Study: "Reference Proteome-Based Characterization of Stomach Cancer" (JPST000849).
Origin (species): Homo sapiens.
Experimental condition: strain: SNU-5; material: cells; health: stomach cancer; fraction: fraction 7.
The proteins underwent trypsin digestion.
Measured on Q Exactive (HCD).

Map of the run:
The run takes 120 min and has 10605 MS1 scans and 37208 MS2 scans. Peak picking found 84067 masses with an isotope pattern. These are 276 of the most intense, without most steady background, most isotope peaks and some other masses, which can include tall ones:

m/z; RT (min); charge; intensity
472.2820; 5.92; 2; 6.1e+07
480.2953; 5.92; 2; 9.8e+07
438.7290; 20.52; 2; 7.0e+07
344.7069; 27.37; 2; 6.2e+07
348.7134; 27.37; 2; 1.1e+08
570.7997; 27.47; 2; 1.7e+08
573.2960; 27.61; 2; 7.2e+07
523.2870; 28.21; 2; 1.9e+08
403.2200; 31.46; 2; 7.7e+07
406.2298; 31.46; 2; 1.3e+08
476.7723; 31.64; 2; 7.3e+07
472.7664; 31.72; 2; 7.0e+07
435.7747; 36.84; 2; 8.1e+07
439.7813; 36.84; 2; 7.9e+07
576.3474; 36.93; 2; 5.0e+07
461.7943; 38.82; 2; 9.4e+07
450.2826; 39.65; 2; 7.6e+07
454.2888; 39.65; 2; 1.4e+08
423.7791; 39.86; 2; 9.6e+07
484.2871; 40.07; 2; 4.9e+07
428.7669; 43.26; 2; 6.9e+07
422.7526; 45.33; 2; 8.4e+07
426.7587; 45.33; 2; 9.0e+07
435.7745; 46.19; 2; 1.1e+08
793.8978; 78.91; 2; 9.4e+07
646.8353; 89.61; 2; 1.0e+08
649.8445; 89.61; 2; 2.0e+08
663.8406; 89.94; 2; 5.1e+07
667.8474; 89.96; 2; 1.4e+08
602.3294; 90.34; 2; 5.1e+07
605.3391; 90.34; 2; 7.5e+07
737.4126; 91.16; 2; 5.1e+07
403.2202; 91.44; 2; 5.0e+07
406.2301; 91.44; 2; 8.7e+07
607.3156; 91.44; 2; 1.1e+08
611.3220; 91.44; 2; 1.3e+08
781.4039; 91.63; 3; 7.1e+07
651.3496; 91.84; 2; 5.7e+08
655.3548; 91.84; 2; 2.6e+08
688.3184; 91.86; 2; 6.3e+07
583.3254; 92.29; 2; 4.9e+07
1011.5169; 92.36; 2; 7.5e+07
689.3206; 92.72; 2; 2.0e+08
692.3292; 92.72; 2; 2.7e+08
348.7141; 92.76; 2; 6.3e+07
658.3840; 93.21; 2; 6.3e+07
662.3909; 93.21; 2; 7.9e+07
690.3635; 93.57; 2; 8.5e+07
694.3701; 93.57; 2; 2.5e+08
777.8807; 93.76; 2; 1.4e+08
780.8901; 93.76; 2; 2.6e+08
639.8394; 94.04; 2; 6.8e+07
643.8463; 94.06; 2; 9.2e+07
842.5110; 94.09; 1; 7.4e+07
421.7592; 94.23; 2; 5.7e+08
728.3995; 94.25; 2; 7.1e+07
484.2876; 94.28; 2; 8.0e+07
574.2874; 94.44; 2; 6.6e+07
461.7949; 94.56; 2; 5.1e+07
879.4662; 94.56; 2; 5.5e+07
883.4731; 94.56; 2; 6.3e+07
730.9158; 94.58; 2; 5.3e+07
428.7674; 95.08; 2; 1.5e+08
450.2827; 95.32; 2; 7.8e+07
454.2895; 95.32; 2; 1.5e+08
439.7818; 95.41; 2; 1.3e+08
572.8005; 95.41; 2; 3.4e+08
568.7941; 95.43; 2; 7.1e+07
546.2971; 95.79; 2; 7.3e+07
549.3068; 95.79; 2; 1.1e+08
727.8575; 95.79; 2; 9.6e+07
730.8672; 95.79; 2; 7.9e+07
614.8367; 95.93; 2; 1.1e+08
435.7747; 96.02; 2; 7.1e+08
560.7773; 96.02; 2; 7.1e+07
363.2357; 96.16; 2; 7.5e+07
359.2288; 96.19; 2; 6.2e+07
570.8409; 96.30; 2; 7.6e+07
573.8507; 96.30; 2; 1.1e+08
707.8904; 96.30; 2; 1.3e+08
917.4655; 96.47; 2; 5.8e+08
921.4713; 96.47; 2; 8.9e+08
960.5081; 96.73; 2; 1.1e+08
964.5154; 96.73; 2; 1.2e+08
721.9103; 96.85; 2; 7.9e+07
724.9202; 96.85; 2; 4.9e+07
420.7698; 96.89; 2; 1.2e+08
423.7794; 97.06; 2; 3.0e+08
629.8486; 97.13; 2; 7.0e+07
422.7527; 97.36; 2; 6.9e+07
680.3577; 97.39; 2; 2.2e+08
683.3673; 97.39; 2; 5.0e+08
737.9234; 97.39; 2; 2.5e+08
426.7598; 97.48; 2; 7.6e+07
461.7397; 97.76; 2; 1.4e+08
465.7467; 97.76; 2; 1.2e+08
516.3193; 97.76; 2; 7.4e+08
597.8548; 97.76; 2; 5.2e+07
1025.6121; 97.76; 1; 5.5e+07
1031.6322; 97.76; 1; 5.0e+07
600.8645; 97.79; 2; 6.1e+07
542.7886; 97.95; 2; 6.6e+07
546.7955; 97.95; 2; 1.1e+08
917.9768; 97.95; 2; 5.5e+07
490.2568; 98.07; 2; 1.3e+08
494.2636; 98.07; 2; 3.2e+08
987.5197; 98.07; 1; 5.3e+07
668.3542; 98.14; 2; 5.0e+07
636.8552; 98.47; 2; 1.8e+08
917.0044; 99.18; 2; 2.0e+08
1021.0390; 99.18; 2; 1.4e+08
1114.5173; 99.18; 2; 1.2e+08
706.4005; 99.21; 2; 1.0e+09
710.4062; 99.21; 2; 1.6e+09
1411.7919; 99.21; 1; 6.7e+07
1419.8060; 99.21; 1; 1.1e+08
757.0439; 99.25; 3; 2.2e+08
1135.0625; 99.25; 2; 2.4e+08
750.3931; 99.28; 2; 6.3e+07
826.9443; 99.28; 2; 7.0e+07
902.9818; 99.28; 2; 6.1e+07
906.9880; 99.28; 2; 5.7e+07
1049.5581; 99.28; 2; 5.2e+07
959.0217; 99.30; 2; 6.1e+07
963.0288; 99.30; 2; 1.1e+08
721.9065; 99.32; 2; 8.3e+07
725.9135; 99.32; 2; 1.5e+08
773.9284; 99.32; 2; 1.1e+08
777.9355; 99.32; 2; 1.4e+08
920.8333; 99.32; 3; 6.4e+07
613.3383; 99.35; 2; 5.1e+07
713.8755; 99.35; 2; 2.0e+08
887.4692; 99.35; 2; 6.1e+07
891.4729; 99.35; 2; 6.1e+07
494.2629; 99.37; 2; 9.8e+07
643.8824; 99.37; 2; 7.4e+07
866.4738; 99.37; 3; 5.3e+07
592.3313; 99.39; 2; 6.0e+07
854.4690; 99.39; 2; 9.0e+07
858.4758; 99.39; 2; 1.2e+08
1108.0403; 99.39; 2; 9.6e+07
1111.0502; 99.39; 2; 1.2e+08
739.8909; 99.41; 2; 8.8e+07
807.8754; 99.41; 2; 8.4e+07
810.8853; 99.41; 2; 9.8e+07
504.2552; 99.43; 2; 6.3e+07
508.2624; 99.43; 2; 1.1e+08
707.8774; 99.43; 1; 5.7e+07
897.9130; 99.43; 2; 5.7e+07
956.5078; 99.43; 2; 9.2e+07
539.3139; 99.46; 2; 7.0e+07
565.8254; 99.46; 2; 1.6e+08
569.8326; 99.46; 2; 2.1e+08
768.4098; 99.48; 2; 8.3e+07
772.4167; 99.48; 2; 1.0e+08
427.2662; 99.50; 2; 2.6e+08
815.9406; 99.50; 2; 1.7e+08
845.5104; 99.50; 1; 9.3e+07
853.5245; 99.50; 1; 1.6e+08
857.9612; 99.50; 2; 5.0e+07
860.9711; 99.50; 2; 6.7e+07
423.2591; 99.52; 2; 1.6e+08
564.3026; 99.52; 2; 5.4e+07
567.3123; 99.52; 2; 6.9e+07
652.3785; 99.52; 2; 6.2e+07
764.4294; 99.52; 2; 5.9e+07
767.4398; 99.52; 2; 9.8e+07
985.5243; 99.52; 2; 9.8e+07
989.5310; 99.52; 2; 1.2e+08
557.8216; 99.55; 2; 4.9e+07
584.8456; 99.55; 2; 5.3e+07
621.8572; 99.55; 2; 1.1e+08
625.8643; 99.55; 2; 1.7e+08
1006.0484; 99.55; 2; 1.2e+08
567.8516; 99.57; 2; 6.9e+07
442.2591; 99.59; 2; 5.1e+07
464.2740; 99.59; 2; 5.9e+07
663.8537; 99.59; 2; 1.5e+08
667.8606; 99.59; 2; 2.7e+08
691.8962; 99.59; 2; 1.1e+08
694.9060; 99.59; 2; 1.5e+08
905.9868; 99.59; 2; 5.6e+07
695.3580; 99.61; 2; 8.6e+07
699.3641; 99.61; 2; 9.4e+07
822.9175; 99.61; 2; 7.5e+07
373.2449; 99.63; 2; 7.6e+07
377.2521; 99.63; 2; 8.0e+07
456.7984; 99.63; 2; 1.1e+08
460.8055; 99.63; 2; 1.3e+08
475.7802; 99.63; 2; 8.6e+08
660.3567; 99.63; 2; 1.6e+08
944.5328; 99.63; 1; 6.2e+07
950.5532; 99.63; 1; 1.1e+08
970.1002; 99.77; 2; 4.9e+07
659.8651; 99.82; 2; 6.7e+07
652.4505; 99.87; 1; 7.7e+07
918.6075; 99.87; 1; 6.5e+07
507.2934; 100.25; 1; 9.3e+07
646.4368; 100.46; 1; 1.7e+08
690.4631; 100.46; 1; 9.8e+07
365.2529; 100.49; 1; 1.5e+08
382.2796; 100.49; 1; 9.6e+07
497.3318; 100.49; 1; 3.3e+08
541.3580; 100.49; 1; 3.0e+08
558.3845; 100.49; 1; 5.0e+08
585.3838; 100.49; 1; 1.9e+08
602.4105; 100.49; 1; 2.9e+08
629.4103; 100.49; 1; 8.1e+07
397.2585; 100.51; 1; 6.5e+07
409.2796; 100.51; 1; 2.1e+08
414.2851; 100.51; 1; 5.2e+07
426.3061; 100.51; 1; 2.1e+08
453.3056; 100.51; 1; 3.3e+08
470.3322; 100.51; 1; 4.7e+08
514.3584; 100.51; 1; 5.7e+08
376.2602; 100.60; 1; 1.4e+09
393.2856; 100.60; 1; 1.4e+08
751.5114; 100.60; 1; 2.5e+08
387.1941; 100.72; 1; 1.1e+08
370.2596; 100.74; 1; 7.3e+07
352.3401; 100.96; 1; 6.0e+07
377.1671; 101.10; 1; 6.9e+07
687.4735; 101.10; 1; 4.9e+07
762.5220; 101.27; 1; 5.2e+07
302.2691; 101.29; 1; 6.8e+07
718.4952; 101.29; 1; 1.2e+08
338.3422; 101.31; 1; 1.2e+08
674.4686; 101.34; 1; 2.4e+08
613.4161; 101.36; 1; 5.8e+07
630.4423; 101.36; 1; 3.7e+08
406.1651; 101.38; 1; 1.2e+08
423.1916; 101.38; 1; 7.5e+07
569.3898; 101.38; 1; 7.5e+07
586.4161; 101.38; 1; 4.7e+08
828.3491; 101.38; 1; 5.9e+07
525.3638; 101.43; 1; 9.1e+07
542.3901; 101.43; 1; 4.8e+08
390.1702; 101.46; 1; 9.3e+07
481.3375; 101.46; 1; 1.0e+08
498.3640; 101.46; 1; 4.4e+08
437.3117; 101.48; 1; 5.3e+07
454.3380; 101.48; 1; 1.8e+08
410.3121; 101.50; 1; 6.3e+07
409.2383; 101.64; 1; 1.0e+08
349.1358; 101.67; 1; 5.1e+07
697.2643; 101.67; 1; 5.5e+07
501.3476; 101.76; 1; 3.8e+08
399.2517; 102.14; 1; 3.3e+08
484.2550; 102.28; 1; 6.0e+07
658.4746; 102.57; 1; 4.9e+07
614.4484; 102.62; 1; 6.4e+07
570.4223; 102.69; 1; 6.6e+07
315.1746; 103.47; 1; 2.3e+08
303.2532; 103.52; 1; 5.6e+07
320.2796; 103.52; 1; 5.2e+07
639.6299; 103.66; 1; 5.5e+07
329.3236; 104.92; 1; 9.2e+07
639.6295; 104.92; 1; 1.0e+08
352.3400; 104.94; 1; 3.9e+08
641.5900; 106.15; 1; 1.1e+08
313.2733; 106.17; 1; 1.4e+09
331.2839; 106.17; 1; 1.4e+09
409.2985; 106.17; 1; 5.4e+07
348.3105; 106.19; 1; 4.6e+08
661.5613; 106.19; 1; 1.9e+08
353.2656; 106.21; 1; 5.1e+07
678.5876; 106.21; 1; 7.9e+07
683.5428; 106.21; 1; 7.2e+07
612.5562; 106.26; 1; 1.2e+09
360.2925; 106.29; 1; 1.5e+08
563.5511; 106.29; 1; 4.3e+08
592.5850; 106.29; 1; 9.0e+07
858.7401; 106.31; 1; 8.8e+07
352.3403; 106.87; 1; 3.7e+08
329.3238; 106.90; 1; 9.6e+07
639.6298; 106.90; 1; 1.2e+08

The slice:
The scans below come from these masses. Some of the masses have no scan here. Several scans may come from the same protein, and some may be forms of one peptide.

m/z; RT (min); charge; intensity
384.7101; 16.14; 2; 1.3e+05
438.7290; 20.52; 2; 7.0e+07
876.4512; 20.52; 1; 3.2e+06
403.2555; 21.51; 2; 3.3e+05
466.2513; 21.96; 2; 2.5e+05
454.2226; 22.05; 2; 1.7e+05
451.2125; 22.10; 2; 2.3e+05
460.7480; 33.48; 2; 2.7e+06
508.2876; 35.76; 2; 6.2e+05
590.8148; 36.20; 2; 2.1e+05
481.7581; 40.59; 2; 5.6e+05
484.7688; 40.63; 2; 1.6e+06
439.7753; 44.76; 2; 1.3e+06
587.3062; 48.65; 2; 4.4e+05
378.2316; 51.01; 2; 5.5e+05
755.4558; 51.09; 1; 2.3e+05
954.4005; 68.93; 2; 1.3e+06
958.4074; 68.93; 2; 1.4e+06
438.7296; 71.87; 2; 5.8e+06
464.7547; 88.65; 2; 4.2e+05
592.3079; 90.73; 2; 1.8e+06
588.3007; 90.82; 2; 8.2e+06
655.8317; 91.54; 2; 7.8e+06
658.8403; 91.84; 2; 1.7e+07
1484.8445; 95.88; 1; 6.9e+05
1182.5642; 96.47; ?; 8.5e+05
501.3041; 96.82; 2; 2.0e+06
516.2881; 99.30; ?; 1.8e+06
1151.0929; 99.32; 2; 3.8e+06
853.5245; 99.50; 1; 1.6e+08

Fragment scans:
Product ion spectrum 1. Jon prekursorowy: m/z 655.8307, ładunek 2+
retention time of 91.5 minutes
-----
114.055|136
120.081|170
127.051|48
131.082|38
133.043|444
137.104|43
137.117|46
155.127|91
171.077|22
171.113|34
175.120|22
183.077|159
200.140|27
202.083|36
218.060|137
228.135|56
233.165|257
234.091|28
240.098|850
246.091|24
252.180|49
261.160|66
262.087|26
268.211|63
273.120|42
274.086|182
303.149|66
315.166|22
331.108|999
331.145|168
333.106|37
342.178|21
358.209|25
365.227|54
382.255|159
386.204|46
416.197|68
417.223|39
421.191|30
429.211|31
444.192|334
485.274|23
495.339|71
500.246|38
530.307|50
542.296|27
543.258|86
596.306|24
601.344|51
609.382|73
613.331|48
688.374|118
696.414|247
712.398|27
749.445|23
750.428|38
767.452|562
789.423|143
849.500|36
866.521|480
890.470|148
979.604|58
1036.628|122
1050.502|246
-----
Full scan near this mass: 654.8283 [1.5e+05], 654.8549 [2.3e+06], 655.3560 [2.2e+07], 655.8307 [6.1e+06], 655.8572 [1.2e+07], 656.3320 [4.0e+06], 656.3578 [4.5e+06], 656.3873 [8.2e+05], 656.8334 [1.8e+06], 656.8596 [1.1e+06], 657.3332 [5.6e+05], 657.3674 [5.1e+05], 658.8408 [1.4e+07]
Assigned peaks: 120.081 imm(F); 133.043 imm(C(cam)); 175.120 y1; 233.165 a2; 261.160 b2; 417.223 y3; 421.191 b3; 530.307 y4; 601.344 y5; 688.374 y6; 789.423 y7; 890.470 y8; 1050.502 y9
Top candidate: FIC[+57.0215]TTSAIQNR (99%)
From: ATP-citrate synthase (ACLY, P53396)

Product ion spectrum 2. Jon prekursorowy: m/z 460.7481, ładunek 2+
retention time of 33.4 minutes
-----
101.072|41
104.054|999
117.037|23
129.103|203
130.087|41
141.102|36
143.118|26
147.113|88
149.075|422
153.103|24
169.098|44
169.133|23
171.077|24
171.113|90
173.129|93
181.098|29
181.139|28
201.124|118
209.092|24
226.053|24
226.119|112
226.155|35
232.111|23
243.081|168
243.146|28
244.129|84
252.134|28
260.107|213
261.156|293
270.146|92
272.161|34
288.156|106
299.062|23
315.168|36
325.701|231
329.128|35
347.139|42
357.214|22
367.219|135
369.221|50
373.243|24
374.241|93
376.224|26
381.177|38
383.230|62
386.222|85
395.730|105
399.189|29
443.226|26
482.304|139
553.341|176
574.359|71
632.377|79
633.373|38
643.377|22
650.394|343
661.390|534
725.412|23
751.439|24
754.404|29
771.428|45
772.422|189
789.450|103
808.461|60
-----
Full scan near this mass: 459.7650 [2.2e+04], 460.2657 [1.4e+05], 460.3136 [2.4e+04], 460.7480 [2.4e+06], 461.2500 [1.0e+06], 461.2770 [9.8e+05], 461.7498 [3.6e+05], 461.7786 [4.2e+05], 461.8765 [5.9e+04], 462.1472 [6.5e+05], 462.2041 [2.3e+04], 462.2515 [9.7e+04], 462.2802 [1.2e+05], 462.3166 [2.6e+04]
Assigned peaks: 101.072 imm(Q); 104.054 imm(M); 129.103 y1-H2O; 130.087 y1-NH3; 147.113 y1; 173.129 internal SL-CO; 201.124 internal SL; 232.111 a2; 243.081 b2-NH3; 243.146 y2-H2O; 244.129 y2-NH3; 260.107 b2; 261.156 y2; 270.146 internal SLS-H2O; 288.156 internal SLS; 315.168 internal SLN; 329.128 b3-H2O; 347.139 b3; 357.214 y3-NH3; 374.241 y3; 386.222 y7-H2O^2; 574.359 y5; 643.377 y6-H2O; 661.390 y6; 772.422 y7-NH3; 789.450 y7
Top candidate: MQSLSLNK (99%)
From: 28 kDa heat- and acid-stable phosphoprotein (PDAP1, Q13442)

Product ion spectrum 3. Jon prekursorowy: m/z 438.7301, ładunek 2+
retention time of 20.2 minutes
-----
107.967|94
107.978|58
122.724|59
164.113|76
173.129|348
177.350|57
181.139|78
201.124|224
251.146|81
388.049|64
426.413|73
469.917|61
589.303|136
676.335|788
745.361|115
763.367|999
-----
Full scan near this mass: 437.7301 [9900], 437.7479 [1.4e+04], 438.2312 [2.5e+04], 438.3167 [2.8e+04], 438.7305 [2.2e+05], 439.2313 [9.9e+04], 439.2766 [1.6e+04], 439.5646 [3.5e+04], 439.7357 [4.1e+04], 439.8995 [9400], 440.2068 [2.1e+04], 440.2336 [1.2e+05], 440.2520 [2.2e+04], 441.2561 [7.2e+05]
Assigned peaks: 164.113 y1-NH3; 173.129 a2; 181.139 y1; 201.124 b2; 251.146 y2-NH3; 589.303 y5; 676.335 y6; 745.361 y7-H2O; 763.367 y7
Top candidate: LSSSFSSR[+6.0201] (99%)
From: Bromodomain adjacent to zinc finger domain protein 1A (BAZ1A, Q9NRL2)

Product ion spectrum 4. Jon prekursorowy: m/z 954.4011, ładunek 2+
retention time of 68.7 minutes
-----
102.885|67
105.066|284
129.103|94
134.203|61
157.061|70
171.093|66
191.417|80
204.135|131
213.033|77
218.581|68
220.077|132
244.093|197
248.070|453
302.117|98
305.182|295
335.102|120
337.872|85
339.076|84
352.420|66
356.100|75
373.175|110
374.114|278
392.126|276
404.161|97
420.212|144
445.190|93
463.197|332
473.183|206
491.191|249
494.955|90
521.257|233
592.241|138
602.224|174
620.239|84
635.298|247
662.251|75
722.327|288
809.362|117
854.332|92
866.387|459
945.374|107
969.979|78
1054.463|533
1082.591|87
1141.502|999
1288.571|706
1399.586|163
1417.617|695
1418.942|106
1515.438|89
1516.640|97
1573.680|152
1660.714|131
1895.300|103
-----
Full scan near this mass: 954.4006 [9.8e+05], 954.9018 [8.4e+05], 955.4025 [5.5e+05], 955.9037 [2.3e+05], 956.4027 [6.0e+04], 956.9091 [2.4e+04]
Assigned peaks: 129.103 y1-H2O; 204.135 y2; 220.077 a2; 248.070 b2; 305.182 y3; 335.102 b3; 373.175 internal SGVE; 374.114 b4-H2O; 392.126 b4; 404.161 internal C[+57.0215]SGV; 420.212 y4; 463.197 a5; 473.183 b5-H2O; 491.191 b5; 521.257 y5; 592.241 a6; 602.224 b6-H2O; 620.239 b6; 635.298 y6; 722.327 y7; 809.362 y8; 854.332 b8; 866.387 y9; 1054.463 y11; 1141.502 y12; 1288.571 y13; 1399.586 y14-H2O; 1417.617 y14; 1573.680 y16; 1660.714 y17
Top candidate: SC[+57.0215]SGVEFSTSGSSNTDTGK (99%)
From: Non-selective voltage-gated ion channel VDAC2 (VDAC2, P45880)

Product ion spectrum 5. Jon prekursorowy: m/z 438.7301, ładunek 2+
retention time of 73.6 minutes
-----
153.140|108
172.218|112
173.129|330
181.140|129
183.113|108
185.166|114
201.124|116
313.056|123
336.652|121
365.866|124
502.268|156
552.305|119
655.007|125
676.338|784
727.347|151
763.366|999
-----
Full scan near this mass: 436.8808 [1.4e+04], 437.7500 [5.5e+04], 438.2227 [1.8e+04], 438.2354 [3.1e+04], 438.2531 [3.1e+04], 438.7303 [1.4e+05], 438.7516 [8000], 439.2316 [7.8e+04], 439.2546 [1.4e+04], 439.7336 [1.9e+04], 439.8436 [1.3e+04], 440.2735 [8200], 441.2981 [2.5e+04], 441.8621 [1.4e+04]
Same precursor as scan 3, but 53 min later. Shared peaks include scan 3's b2, y1, y6 and y7.
Assigned peaks: 173.129 a2; 181.140 y1; 183.113 b2-H2O; 201.124 b2; 502.268 y4; 676.338 y6; 763.366 y7
Top candidate: LSSSFSSR[+6.0201] (99%)
From: Bromodomain adjacent to zinc finger domain protein 1A (BAZ1A, Q9NRL2)

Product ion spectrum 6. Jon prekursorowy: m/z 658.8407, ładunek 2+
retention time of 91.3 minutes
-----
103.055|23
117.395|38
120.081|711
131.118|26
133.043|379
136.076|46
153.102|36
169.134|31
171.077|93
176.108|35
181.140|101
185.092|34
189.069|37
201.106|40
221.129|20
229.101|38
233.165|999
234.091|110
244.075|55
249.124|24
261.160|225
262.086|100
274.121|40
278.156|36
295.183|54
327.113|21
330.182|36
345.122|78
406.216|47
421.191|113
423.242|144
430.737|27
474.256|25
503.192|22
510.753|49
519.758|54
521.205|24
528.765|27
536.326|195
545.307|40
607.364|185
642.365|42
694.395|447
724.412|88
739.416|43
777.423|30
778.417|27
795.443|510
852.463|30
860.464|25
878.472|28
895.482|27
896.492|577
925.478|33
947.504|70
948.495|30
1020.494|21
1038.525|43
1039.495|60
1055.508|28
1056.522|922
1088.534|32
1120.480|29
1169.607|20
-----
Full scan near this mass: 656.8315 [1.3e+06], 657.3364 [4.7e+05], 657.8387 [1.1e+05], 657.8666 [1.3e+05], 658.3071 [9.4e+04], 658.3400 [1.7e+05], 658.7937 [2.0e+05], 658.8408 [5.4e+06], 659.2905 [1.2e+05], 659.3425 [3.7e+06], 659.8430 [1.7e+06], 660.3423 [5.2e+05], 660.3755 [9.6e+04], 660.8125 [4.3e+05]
Relative to scan 1, this peptide measures about 6.02 Da heavier. Shared peaks include that scan's b2 and b3. Moved by the same mass: scan 1's y1 to 181.140, y3 to 423.242, y4 to 536.326, y5 to 607.364, y6 to 694.395.
Assigned peaks: 120.081 imm(F); 133.043 imm(C(cam)); 181.140 y1; 233.165 a2; 234.091 internal C[+57.0215]T-CO; 244.075 internal C[+57.0215]T-H2O; 261.160 b2; 262.086 internal C[+57.0215]T; 274.121 internal IC[+57.0215]; 278.156 y2-NH3; 295.183 y2; 406.216 y3-NH3; 421.191 b3; 423.242 y3; 519.758 y9-H2O^2; 528.765 y9^2; 536.326 y4; 607.364 y5; 694.395 y6; 778.417 y7-NH3; 795.443 y7; 896.492 y8; 1039.495 y9-NH3; 1056.522 y9; 1169.607 y10
Top candidate: FIC[+57.0215]TTSAIQNR[+6.0201] (99%)
From: ATP-citrate synthase (ACLY, P53396)

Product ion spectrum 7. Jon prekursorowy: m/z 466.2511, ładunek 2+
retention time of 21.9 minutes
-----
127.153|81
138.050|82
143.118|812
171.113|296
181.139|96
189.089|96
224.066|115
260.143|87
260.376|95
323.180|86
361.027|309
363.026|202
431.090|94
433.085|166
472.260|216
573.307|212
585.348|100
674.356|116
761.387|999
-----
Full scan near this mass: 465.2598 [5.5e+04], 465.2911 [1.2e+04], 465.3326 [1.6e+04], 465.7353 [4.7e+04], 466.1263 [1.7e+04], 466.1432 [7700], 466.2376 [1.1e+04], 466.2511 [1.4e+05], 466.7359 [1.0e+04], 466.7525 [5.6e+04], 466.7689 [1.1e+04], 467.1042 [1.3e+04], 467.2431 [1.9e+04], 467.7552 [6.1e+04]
Assigned peaks: 143.118 a2; 171.113 b2; 181.139 y1; 189.089 internal ST; 472.260 y4; 573.307 y5; 674.356 y6; 761.387 y7
Top candidate: AVSTTFGSR[+6.0201] (99%)
From: Disco-interacting protein 2 homolog B (DIP2B, Q9P265)

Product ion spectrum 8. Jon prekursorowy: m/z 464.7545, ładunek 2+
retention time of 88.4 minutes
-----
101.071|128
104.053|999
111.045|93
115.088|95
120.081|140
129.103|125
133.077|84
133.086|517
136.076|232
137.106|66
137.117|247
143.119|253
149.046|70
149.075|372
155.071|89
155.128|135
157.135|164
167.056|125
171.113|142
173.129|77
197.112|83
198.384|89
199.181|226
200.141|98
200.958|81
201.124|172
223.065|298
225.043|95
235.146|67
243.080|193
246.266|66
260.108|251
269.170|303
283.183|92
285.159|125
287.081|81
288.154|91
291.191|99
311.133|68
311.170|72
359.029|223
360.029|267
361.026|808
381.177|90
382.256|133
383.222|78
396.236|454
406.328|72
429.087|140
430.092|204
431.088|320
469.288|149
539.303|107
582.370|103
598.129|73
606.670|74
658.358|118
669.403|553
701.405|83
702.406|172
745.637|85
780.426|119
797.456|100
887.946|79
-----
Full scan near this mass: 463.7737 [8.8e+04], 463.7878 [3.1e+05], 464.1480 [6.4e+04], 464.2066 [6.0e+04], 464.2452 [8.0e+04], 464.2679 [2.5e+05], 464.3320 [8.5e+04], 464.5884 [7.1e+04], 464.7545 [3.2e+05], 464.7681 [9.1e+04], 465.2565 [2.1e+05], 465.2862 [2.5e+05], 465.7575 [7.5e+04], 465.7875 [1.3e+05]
Compared with scan 2, the neutral mass is about 8.01 Da heavier. Recurring here: that scan's b2. Shifted by that mass: that scan's y1 to 155.128, y2 to 269.170, y3 to 382.256, y5 to 582.370, y6 to 669.403.
Assigned peaks: 101.071 imm(Q); 104.053 imm(M); 137.117 y1-H2O; 155.128 y1; 235.146 y4^2; 243.080 b2-NH3; 260.108 b2; 269.170 y2; 288.154 internal SLS; 382.256 y3; 469.288 y4; 582.370 y5; 669.403 y6; 780.426 y7-NH3; 797.456 y7
Top candidate: MQSLSLNK[+8.0142] (99%)
From: 28 kDa heat- and acid-stable phosphoprotein (PDAP1, Q13442)

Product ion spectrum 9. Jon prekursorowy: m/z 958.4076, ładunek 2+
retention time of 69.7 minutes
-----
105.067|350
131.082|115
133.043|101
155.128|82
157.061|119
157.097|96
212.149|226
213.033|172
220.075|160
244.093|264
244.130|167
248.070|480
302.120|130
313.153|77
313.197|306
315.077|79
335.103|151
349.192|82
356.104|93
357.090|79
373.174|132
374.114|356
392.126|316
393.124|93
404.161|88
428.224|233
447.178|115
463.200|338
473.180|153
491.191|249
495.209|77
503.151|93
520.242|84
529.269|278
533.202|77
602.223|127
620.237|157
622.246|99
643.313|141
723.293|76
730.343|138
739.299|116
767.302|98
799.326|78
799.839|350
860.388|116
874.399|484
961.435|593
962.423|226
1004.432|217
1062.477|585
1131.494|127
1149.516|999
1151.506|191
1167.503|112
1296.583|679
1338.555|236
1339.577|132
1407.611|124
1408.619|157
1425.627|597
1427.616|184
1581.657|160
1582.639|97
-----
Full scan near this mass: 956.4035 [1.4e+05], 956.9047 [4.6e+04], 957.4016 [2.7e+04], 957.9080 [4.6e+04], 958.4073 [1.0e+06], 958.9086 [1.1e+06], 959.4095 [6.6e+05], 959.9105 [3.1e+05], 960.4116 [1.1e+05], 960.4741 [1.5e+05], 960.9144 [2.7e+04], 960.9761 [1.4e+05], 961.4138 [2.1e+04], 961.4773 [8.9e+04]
Against scan 4, the neutral mass is about 8.01 Da heavier. Recurring here: scan 4's b2, b3, b4, b5 and b6. Moved by the same mass: scan 4's y2 to 212.149, y3 to 313.197, y4 to 428.224, y5 to 529.269, y6 to 643.313.
Assigned peaks: 133.043 imm(C(cam)); 155.128 y1; 157.097 internal GV; 212.149 y2; 220.075 a2; 244.130 internal SGV; 248.070 b2; 313.197 y3; 335.103 b3; 373.174 internal SGVE; 374.114 b4-H2O; 392.126 b4; 404.161 internal C[+57.0215]SGV; 428.224 y4; 463.200 a5; 473.180 b5-H2O; 491.191 b5; 529.269 y5; 602.223 b6-H2O; 620.237 b6; 643.313 y6; 730.343 y7; 767.302 b7; 874.399 y9; 961.435 y10; 1062.477 y11; 1131.494 y12-H2O; 1149.516 y12; 1296.583 y13; 1407.611 y14-H2O; 1408.619 y14-H2O iso1; 1425.627 y14
Top candidate: SC[+57.0215]SGVEFSTSGSSNTDTGK[+8.0142] (99%)
From: Non-selective voltage-gated ion channel VDAC2 (VDAC2, P45880)

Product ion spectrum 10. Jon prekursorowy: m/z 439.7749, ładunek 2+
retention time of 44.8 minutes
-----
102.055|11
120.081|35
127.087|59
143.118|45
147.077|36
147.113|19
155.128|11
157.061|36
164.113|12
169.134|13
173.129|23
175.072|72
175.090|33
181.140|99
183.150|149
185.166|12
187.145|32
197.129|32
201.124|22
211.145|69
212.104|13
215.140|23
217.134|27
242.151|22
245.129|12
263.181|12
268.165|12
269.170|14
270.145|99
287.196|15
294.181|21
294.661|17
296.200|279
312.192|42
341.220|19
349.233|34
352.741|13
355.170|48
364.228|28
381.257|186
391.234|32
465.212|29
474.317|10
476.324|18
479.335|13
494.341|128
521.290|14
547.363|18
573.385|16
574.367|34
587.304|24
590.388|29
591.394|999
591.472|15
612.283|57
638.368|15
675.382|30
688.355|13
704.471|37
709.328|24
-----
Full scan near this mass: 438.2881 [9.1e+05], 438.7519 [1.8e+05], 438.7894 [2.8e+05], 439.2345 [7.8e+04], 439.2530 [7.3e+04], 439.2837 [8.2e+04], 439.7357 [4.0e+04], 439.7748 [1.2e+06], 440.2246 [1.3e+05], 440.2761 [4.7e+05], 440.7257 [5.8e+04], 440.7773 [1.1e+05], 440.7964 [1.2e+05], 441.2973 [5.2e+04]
Assigned peaks: 147.077 a2; 157.061 b2-H2O; 164.113 y1-NH3; 173.129 internal SI-CO; 175.072 b2; 181.140 y1; 183.150 internal IP-CO; 187.145 internal IT-CO; 197.129 internal IT-H2O; 201.124 internal SI; 211.145 internal IP; 215.140 internal IT; 263.181 y2-NH3; 270.145 b3-H2O; 287.196 y5-H2O^2; 294.181 internal PIT-H2O; 296.200 y5^2; 312.192 internal PIT; 352.741 y6^2; 364.228 y3-NH3; 381.257 y3; 494.341 y4; 573.385 y5-H2O; 574.367 y5-NH3; 591.394 y5; 704.471 y6
Top candidate: SSIPITVR[+6.0201] (99%)
From: DNA replication licensing factor MCM5 (MCM5, P33992)

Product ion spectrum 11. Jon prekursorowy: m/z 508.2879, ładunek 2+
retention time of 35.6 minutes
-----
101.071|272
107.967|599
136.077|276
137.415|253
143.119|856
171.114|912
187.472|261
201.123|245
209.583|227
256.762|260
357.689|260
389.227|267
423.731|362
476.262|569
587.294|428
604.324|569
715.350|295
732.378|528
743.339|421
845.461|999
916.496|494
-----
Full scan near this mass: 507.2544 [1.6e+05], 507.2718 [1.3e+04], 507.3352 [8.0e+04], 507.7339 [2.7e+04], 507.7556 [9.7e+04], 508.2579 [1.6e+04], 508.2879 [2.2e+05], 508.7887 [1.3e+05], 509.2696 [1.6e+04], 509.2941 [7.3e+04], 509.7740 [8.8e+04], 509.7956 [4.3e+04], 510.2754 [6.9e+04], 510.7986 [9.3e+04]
Assigned peaks: 101.071 imm(Q); 143.119 a2; 171.114 b2; 357.689 y6-H2O^2; 389.227 y3; 476.262 y4; 587.294 y5-NH3; 604.324 y5; 715.350 y6-NH3; 732.378 y6; 845.461 y7; 916.496 y8
Top candidate: VALQQSFSK[+8.0142] (99%)
From: Disco-interacting protein 2 homolog B (DIP2B, Q9P265)

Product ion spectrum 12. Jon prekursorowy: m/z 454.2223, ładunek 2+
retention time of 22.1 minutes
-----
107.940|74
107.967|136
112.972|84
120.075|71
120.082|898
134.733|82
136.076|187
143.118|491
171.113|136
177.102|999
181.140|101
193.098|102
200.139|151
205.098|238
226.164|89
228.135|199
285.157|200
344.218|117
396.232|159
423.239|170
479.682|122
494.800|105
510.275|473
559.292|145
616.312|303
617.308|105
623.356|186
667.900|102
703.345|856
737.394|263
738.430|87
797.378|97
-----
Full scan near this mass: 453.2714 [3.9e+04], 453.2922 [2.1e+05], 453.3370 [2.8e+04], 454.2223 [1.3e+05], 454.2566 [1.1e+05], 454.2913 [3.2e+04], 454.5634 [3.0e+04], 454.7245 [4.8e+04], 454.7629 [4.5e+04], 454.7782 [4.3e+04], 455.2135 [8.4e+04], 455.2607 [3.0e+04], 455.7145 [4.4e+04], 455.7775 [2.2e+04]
Assigned peaks: 120.082 imm(F); 136.076 imm(Y); 177.102 a2; 181.140 y1; 205.098 b2; 396.232 y3; 559.292 y4; 616.312 y5; 703.345 y6
Top candidate: GFSGYNTR[+6.0201] (99%)
From: Isoamyl acetate-hydrolyzing esterase 1 homolog (IAH1, Q2TAA2)

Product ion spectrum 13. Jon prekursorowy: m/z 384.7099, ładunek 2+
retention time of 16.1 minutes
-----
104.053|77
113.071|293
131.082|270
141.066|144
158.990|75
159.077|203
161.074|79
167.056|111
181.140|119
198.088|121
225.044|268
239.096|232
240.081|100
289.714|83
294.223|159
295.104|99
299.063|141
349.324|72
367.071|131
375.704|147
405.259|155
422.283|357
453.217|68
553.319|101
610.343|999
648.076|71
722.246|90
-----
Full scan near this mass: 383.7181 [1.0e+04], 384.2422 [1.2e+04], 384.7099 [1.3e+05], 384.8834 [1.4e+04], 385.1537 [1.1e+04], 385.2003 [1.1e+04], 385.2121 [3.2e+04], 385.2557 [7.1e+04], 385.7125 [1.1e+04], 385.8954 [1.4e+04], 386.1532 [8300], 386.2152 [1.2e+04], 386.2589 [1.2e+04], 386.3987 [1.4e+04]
Assigned peaks: 104.053 imm(M); 131.082 a2; 141.066 b2-H2O; 159.077 b2; 181.140 y1; 198.088 b3-H2O; 294.223 y2; 375.704 precursor-H2O^2; 405.259 y3-NH3; 422.283 y3; 553.319 y4; 610.343 y5
Top candidate: GTGMQIR[+6.0201] (99%)
From: DnaJ homolog subfamily A member 1 (DNAJA1, P31689)

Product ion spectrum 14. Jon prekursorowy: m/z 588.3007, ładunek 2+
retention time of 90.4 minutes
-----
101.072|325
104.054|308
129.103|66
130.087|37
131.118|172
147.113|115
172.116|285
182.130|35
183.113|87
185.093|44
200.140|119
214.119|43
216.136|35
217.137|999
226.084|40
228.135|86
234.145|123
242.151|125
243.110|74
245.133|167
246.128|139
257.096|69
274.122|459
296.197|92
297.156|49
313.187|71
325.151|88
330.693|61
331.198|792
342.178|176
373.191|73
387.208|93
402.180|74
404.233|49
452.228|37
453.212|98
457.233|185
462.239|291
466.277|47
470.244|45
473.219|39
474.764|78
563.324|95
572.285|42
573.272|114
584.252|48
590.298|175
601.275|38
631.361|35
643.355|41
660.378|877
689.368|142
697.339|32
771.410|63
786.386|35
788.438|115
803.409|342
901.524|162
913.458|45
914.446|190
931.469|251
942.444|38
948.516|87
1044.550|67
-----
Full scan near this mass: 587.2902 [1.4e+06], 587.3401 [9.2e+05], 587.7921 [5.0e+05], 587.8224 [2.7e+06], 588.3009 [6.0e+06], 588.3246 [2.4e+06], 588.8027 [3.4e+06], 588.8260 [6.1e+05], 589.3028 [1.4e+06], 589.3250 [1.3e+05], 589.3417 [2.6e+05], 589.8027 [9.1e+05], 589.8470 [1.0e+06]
Assigned peaks: 101.072 imm(Q); 104.054 imm(M); 129.103 y1-H2O; 130.087 y1-NH3; 147.113 y1; 185.093 internal PS; 200.140 internal VQ-CO; 214.119 internal NV; 216.136 y2-H2O; 217.137 a2; 228.135 internal VQ; 234.145 y2; 242.151 internal LQ; 243.110 internal QN; 245.133 b2; 313.187 y3-H2O; 331.198 y3; 342.178 internal QNV; 373.191 b3; 457.233 y8-H2O^2; 462.239 y4; 473.219 internal NVQM; 572.285 y5-H2O; 573.272 y5-NH3; 590.298 y5; 689.368 y6; 697.339 b6-NH3; 786.386 y7-NH3; 803.409 y7; 913.458 y8-H2O; 914.446 y8-NH3; 931.469 y8; 1044.550 y9
Top candidate: MLQNVQMPSK (99%)
From: Dipeptidyl peptidase 4 (DPP4, P27487)

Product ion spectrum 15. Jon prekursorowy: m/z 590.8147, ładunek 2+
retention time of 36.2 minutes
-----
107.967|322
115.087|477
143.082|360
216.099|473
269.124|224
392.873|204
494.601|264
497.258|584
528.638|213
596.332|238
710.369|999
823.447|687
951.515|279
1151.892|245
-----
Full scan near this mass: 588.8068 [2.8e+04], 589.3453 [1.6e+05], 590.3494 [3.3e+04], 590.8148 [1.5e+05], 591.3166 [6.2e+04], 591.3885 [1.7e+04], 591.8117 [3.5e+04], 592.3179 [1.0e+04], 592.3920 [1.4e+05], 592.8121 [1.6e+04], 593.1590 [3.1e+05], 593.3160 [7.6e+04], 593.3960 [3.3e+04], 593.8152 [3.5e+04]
Assigned peaks: 115.087 a2; 143.082 b2; 216.099 internal SQ; 497.258 y4; 596.332 y5; 710.369 y6; 823.447 y7; 951.515 y8
Top candidate: AASQINVC[+57.0215]GVR[+6.0201] (99%)
From: KN motif and ankyrin repeat domain-containing protein 1 (KANK1, Q14678)

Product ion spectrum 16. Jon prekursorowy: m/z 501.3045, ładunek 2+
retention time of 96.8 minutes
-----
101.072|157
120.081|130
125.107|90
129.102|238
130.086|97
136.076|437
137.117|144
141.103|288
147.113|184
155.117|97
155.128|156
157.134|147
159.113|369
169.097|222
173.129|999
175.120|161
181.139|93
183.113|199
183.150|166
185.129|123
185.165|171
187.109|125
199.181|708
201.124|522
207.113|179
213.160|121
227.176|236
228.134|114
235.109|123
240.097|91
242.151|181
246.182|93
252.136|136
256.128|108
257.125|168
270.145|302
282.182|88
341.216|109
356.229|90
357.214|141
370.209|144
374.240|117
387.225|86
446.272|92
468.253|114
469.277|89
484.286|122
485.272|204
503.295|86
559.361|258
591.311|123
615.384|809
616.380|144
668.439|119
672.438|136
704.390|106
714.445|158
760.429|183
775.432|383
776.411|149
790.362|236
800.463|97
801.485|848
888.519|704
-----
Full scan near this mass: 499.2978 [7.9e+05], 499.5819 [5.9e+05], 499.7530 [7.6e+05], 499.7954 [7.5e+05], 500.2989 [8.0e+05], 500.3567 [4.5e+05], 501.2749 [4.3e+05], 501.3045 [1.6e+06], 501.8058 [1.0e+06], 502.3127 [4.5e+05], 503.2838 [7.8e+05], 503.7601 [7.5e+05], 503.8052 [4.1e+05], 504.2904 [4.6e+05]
Assigned peaks: 129.102 y1-H2O; 130.086 y1-NH3; 147.113 y1; 199.181 a2; 227.176 b2; 591.311 y6; 704.390 y7; 775.432 y8; 888.519 y9
Top candidate: LIALTASANK (99%)
From: Kinetochore-associated protein 1 (KNTC1, P50748)

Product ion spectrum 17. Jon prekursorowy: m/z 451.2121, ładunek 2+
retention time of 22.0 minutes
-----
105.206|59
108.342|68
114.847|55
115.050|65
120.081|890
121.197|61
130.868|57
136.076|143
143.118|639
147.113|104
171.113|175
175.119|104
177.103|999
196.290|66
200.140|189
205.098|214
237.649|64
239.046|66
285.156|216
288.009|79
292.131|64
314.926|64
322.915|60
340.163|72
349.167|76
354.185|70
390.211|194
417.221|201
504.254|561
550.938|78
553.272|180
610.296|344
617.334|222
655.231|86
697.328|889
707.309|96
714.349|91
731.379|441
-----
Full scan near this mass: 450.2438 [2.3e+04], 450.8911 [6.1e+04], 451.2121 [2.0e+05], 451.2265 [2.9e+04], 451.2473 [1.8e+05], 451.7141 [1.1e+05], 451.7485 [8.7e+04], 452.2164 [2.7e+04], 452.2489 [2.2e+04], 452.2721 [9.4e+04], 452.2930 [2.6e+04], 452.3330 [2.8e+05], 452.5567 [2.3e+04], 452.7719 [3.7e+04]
Against scan 12, this peptide measures about 6.02 Da lighter. Shared peaks include scan 12's b2. Moved by the same mass: that scan's y1 to 175.119, y3 to 390.211, y4 to 553.272, y5 to 610.296, y6 to 697.328.
Assigned peaks: 120.081 imm(F); 136.076 imm(Y); 175.119 y1; 177.103 a2; 205.098 b2; 292.131 b3; 340.163 y6-H2O^2; 349.167 y6^2; 390.211 y3; 553.272 y4; 610.296 y5; 697.328 y6
Top candidate: GFSGYNTR (98%)
From: Isoamyl acetate-hydrolyzing esterase 1 homolog (IAH1, Q2TAA2)

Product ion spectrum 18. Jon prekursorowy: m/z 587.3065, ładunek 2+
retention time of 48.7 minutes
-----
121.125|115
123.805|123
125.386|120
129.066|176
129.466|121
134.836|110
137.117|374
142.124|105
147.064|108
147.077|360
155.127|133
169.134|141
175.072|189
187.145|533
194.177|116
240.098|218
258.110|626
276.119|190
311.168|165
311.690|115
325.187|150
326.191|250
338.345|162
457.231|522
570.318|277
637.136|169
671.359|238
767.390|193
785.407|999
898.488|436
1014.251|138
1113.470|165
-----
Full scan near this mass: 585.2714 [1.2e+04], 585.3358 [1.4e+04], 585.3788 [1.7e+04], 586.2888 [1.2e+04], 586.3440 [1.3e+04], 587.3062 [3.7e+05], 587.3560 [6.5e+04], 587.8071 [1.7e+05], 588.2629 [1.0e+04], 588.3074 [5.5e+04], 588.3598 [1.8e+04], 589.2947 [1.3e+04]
Assigned peaks: 137.117 y1-H2O; 147.077 a2; 155.127 y1; 175.072 b2; 258.110 b3-H2O; 276.119 b3; 326.191 y3; 457.231 y4; 570.318 y5; 671.359 y6; 767.390 y7-H2O; 785.407 y7; 898.488 y8
Top candidate: SSTINTIMGNK[+8.0142] (99%)
From: Large subunit GTPase 1 homolog (LSG1, Q9H089)

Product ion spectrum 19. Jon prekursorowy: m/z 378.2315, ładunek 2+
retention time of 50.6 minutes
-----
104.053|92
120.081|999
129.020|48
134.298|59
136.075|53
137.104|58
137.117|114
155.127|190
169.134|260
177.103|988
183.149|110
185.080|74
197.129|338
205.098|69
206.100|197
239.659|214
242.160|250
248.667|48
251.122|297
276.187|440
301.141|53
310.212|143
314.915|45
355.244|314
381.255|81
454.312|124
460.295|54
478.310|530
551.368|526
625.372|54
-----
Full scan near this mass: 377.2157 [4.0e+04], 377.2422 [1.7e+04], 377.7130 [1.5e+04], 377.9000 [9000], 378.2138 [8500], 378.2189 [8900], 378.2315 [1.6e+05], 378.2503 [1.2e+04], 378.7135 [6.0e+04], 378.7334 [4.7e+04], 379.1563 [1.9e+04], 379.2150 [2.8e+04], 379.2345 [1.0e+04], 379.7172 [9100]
Assigned peaks: 120.081 imm(F); 137.117 y1-H2O; 155.127 y1; 169.134 internal PV-CO; 177.103 a2; 197.129 internal PV; 205.098 b2; 242.160 y2; 276.187 y5^2; 310.212 internal PVL; 355.244 y3; 454.312 y4; 551.368 y5
Top candidate: GFPVLSK[+8.0142] (99%)
From: Protein arginine N-methyltransferase 5 (PRMT5, O14744)

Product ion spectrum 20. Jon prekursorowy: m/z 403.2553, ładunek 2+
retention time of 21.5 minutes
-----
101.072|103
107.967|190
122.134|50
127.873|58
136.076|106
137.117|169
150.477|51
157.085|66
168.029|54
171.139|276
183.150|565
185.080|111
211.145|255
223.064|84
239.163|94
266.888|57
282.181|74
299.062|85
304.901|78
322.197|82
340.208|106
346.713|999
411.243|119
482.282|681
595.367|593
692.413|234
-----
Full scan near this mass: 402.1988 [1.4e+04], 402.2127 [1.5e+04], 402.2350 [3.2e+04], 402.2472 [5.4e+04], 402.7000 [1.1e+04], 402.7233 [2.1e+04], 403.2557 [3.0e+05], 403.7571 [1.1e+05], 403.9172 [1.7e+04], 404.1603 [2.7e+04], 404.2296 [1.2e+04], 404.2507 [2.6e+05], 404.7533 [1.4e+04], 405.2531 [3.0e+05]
Assigned peaks: 101.072 imm(Q); 137.117 y1-H2O; 183.150 a2; 211.145 b2; 282.181 internal PLA; 322.197 y3-H2O; 340.208 y3; 346.713 y7^2; 411.243 y4; 482.282 y5; 595.367 y6; 692.413 y7
Top candidate: LPLAAQGK[+8.0142] (99%)
From: Ubiquitin-protein ligase E3A (UBE3A, Q05086)

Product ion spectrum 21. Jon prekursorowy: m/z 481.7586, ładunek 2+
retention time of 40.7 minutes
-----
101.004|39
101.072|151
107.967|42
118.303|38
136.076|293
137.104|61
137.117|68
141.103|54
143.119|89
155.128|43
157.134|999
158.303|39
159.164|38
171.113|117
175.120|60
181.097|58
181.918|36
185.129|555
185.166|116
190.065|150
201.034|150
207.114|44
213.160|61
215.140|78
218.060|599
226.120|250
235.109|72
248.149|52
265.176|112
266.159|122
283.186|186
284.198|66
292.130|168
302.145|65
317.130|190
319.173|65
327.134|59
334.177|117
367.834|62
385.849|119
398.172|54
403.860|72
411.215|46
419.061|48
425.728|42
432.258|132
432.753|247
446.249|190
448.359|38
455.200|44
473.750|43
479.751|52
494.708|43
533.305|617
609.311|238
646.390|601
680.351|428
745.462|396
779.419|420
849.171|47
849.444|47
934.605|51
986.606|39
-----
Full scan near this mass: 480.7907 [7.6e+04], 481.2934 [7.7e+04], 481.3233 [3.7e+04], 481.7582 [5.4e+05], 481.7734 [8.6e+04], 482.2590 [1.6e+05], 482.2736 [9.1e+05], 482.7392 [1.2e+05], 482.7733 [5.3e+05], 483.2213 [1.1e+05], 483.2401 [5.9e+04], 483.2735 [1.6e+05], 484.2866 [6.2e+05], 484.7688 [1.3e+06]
Assigned peaks: 175.120 y1; 190.065 a2; 218.060 b2; 302.145 y3-NH3; 317.130 b3; 319.173 y3; 432.258 y4; 533.305 y5; 646.390 y6; 745.462 y7
Top candidate: GC[+57.0215]VITISGR (99%)
From: Cytosolic acyl coenzyme A thioester hydrolase (ACOT7, O00154)

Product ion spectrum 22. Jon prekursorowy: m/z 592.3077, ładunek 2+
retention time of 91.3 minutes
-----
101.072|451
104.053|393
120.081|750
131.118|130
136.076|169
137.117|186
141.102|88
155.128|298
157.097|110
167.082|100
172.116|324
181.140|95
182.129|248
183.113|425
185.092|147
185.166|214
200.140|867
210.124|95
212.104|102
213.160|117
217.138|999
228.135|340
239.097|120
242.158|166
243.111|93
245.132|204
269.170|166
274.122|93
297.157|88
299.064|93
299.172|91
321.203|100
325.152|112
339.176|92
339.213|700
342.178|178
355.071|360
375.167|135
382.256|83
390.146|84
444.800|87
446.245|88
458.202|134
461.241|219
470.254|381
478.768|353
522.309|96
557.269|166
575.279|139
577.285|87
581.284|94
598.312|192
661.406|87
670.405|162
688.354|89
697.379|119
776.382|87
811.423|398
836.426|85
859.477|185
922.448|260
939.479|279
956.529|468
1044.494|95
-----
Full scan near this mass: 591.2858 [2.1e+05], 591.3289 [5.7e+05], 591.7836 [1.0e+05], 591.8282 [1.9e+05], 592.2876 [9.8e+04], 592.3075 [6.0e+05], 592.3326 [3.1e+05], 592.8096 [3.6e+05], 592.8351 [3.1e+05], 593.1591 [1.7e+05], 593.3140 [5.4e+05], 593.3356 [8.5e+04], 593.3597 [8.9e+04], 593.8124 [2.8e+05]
Relative to scan 14, this peptide measures about 8.01 Da heavier. The peaks in common include that scan's b2. Shifted by that mass: scan 14's y1 to 155.128, y2 to 242.158, y3 to 339.213, y4 to 470.254, y5 to 598.312.
Assigned peaks: 101.072 imm(Q); 104.053 imm(M); 137.117 y1-H2O; 155.128 y1; 217.138 a2; 242.158 y2; 245.132 b2; 321.203 y3-H2O; 339.213 y3; 342.178 internal QNV; 461.241 y8-H2O^2; 470.254 y4; 581.284 y5-NH3; 598.312 y5; 697.379 y6; 811.423 y7; 922.448 y8-NH3; 939.479 y8
Top candidate: MLQNVQMPSK[+8.0142] (99%)
From: Dipeptidyl peptidase 4 (DPP4, P27487)

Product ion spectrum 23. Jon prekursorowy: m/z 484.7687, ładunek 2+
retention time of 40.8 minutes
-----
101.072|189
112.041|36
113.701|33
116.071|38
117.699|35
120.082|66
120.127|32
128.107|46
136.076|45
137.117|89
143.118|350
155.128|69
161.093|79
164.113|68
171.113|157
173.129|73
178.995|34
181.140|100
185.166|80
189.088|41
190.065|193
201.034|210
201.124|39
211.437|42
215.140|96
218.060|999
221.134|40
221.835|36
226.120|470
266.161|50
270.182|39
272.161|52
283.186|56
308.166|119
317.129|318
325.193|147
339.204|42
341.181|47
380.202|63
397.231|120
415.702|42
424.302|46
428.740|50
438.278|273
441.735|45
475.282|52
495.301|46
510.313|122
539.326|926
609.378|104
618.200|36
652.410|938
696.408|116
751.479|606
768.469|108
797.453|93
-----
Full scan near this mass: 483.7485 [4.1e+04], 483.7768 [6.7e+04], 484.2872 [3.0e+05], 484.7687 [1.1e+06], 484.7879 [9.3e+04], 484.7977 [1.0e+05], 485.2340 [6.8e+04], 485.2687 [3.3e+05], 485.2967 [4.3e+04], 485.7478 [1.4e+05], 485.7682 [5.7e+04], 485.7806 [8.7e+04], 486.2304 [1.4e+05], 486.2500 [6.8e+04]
Compared with scan 21, the neutral mass is about 6.02 Da heavier. The peaks in common include scan 21's b2 and b3. Shifted by that mass: that scan's y1 to 181.140, y3 to 325.193, y4 to 438.278, y5 to 539.326, y6 to 652.410.
Assigned peaks: 164.113 y1-NH3; 173.129 internal IS-CO; 181.140 y1; 190.065 a2; 201.124 internal IS; 215.140 internal IT; 218.060 b2; 221.134 y2-NH3; 308.166 y3-NH3; 317.129 b3; 325.193 y3; 438.278 y4; 539.326 y5; 652.410 y6; 751.479 y7
Top candidate: GC[+57.0215]VITISGR[+6.0201] (99%)
From: Cytosolic acyl coenzyme A thioester hydrolase (ACOT7, O00154)

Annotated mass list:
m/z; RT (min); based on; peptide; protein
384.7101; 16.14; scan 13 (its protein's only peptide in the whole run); GTGMQIR[+6.0201]; DNAJA1 (rests on one peptide)
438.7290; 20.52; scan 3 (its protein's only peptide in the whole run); LSSSFSSR[+6.0201]; BAZ1A (rests on one peptide)
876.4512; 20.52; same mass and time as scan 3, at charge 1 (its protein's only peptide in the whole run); LSSSFSSR[+6.0201]; BAZ1A (rests on one peptide)
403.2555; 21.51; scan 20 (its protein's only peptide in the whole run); LPLAAQGK[+8.0142]; UBE3A (rests on one peptide)
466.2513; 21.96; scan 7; AVSTTFGSR[+6.0201]; DIP2B
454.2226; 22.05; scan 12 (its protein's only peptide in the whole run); GFSGYNTR[+6.0201]; IAH1 (rests on one peptide)
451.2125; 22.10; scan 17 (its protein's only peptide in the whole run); GFSGYNTR; IAH1 (rests on one peptide)
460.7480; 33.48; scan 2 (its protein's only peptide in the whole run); MQSLSLNK; PDAP1 (rests on one peptide)
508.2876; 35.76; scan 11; VALQQSFSK[+8.0142]; DIP2B
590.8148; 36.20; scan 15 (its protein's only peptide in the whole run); AASQINVC[+57.0215]GVR[+6.0201]; KANK1 (rests on one peptide)
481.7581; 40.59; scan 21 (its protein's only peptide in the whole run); GC[+57.0215]VITISGR; ACOT7 (rests on one peptide)
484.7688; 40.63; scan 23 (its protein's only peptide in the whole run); GC[+57.0215]VITISGR[+6.0201]; ACOT7 (rests on one peptide)
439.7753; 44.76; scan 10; SSIPITVR[+6.0201]; MCM5
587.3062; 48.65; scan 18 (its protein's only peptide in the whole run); SSTINTIMGNK[+8.0142]; LSG1 (rests on one peptide)
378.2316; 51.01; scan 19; GFPVLSK[+8.0142]; PRMT5
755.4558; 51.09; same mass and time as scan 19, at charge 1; GFPVLSK[+8.0142]; PRMT5
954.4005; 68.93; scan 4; SC[+57.0215]SGVEFSTSGSSNTDTGK; VDAC2
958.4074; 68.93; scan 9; SC[+57.0215]SGVEFSTSGSSNTDTGK[+8.0142]; VDAC2
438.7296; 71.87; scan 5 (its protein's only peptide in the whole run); LSSSFSSR[+6.0201]; BAZ1A (rests on one peptide)
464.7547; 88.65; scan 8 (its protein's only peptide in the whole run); MQSLSLNK[+8.0142]; PDAP1 (rests on one peptide)
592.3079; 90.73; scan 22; MLQNVQMPSK[+8.0142]; DPP4
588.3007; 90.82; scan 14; MLQNVQMPSK; DPP4
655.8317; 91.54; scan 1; FIC[+57.0215]TTSAIQNR; ACLY
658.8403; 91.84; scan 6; FIC[+57.0215]TTSAIQNR[+6.0201]; ACLY
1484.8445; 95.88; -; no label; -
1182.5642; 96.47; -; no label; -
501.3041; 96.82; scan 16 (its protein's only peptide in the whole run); LIALTASANK; KNTC1 (rests on one peptide)
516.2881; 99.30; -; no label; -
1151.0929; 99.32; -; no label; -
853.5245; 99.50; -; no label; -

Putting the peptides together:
- Scans 7 and 11: 2 peptides of Disco-interacting protein 2 homolog B (DIP2B, Q9P265). These scans cover residues 1292-1300 and 1311-1319 of its 1576 residues.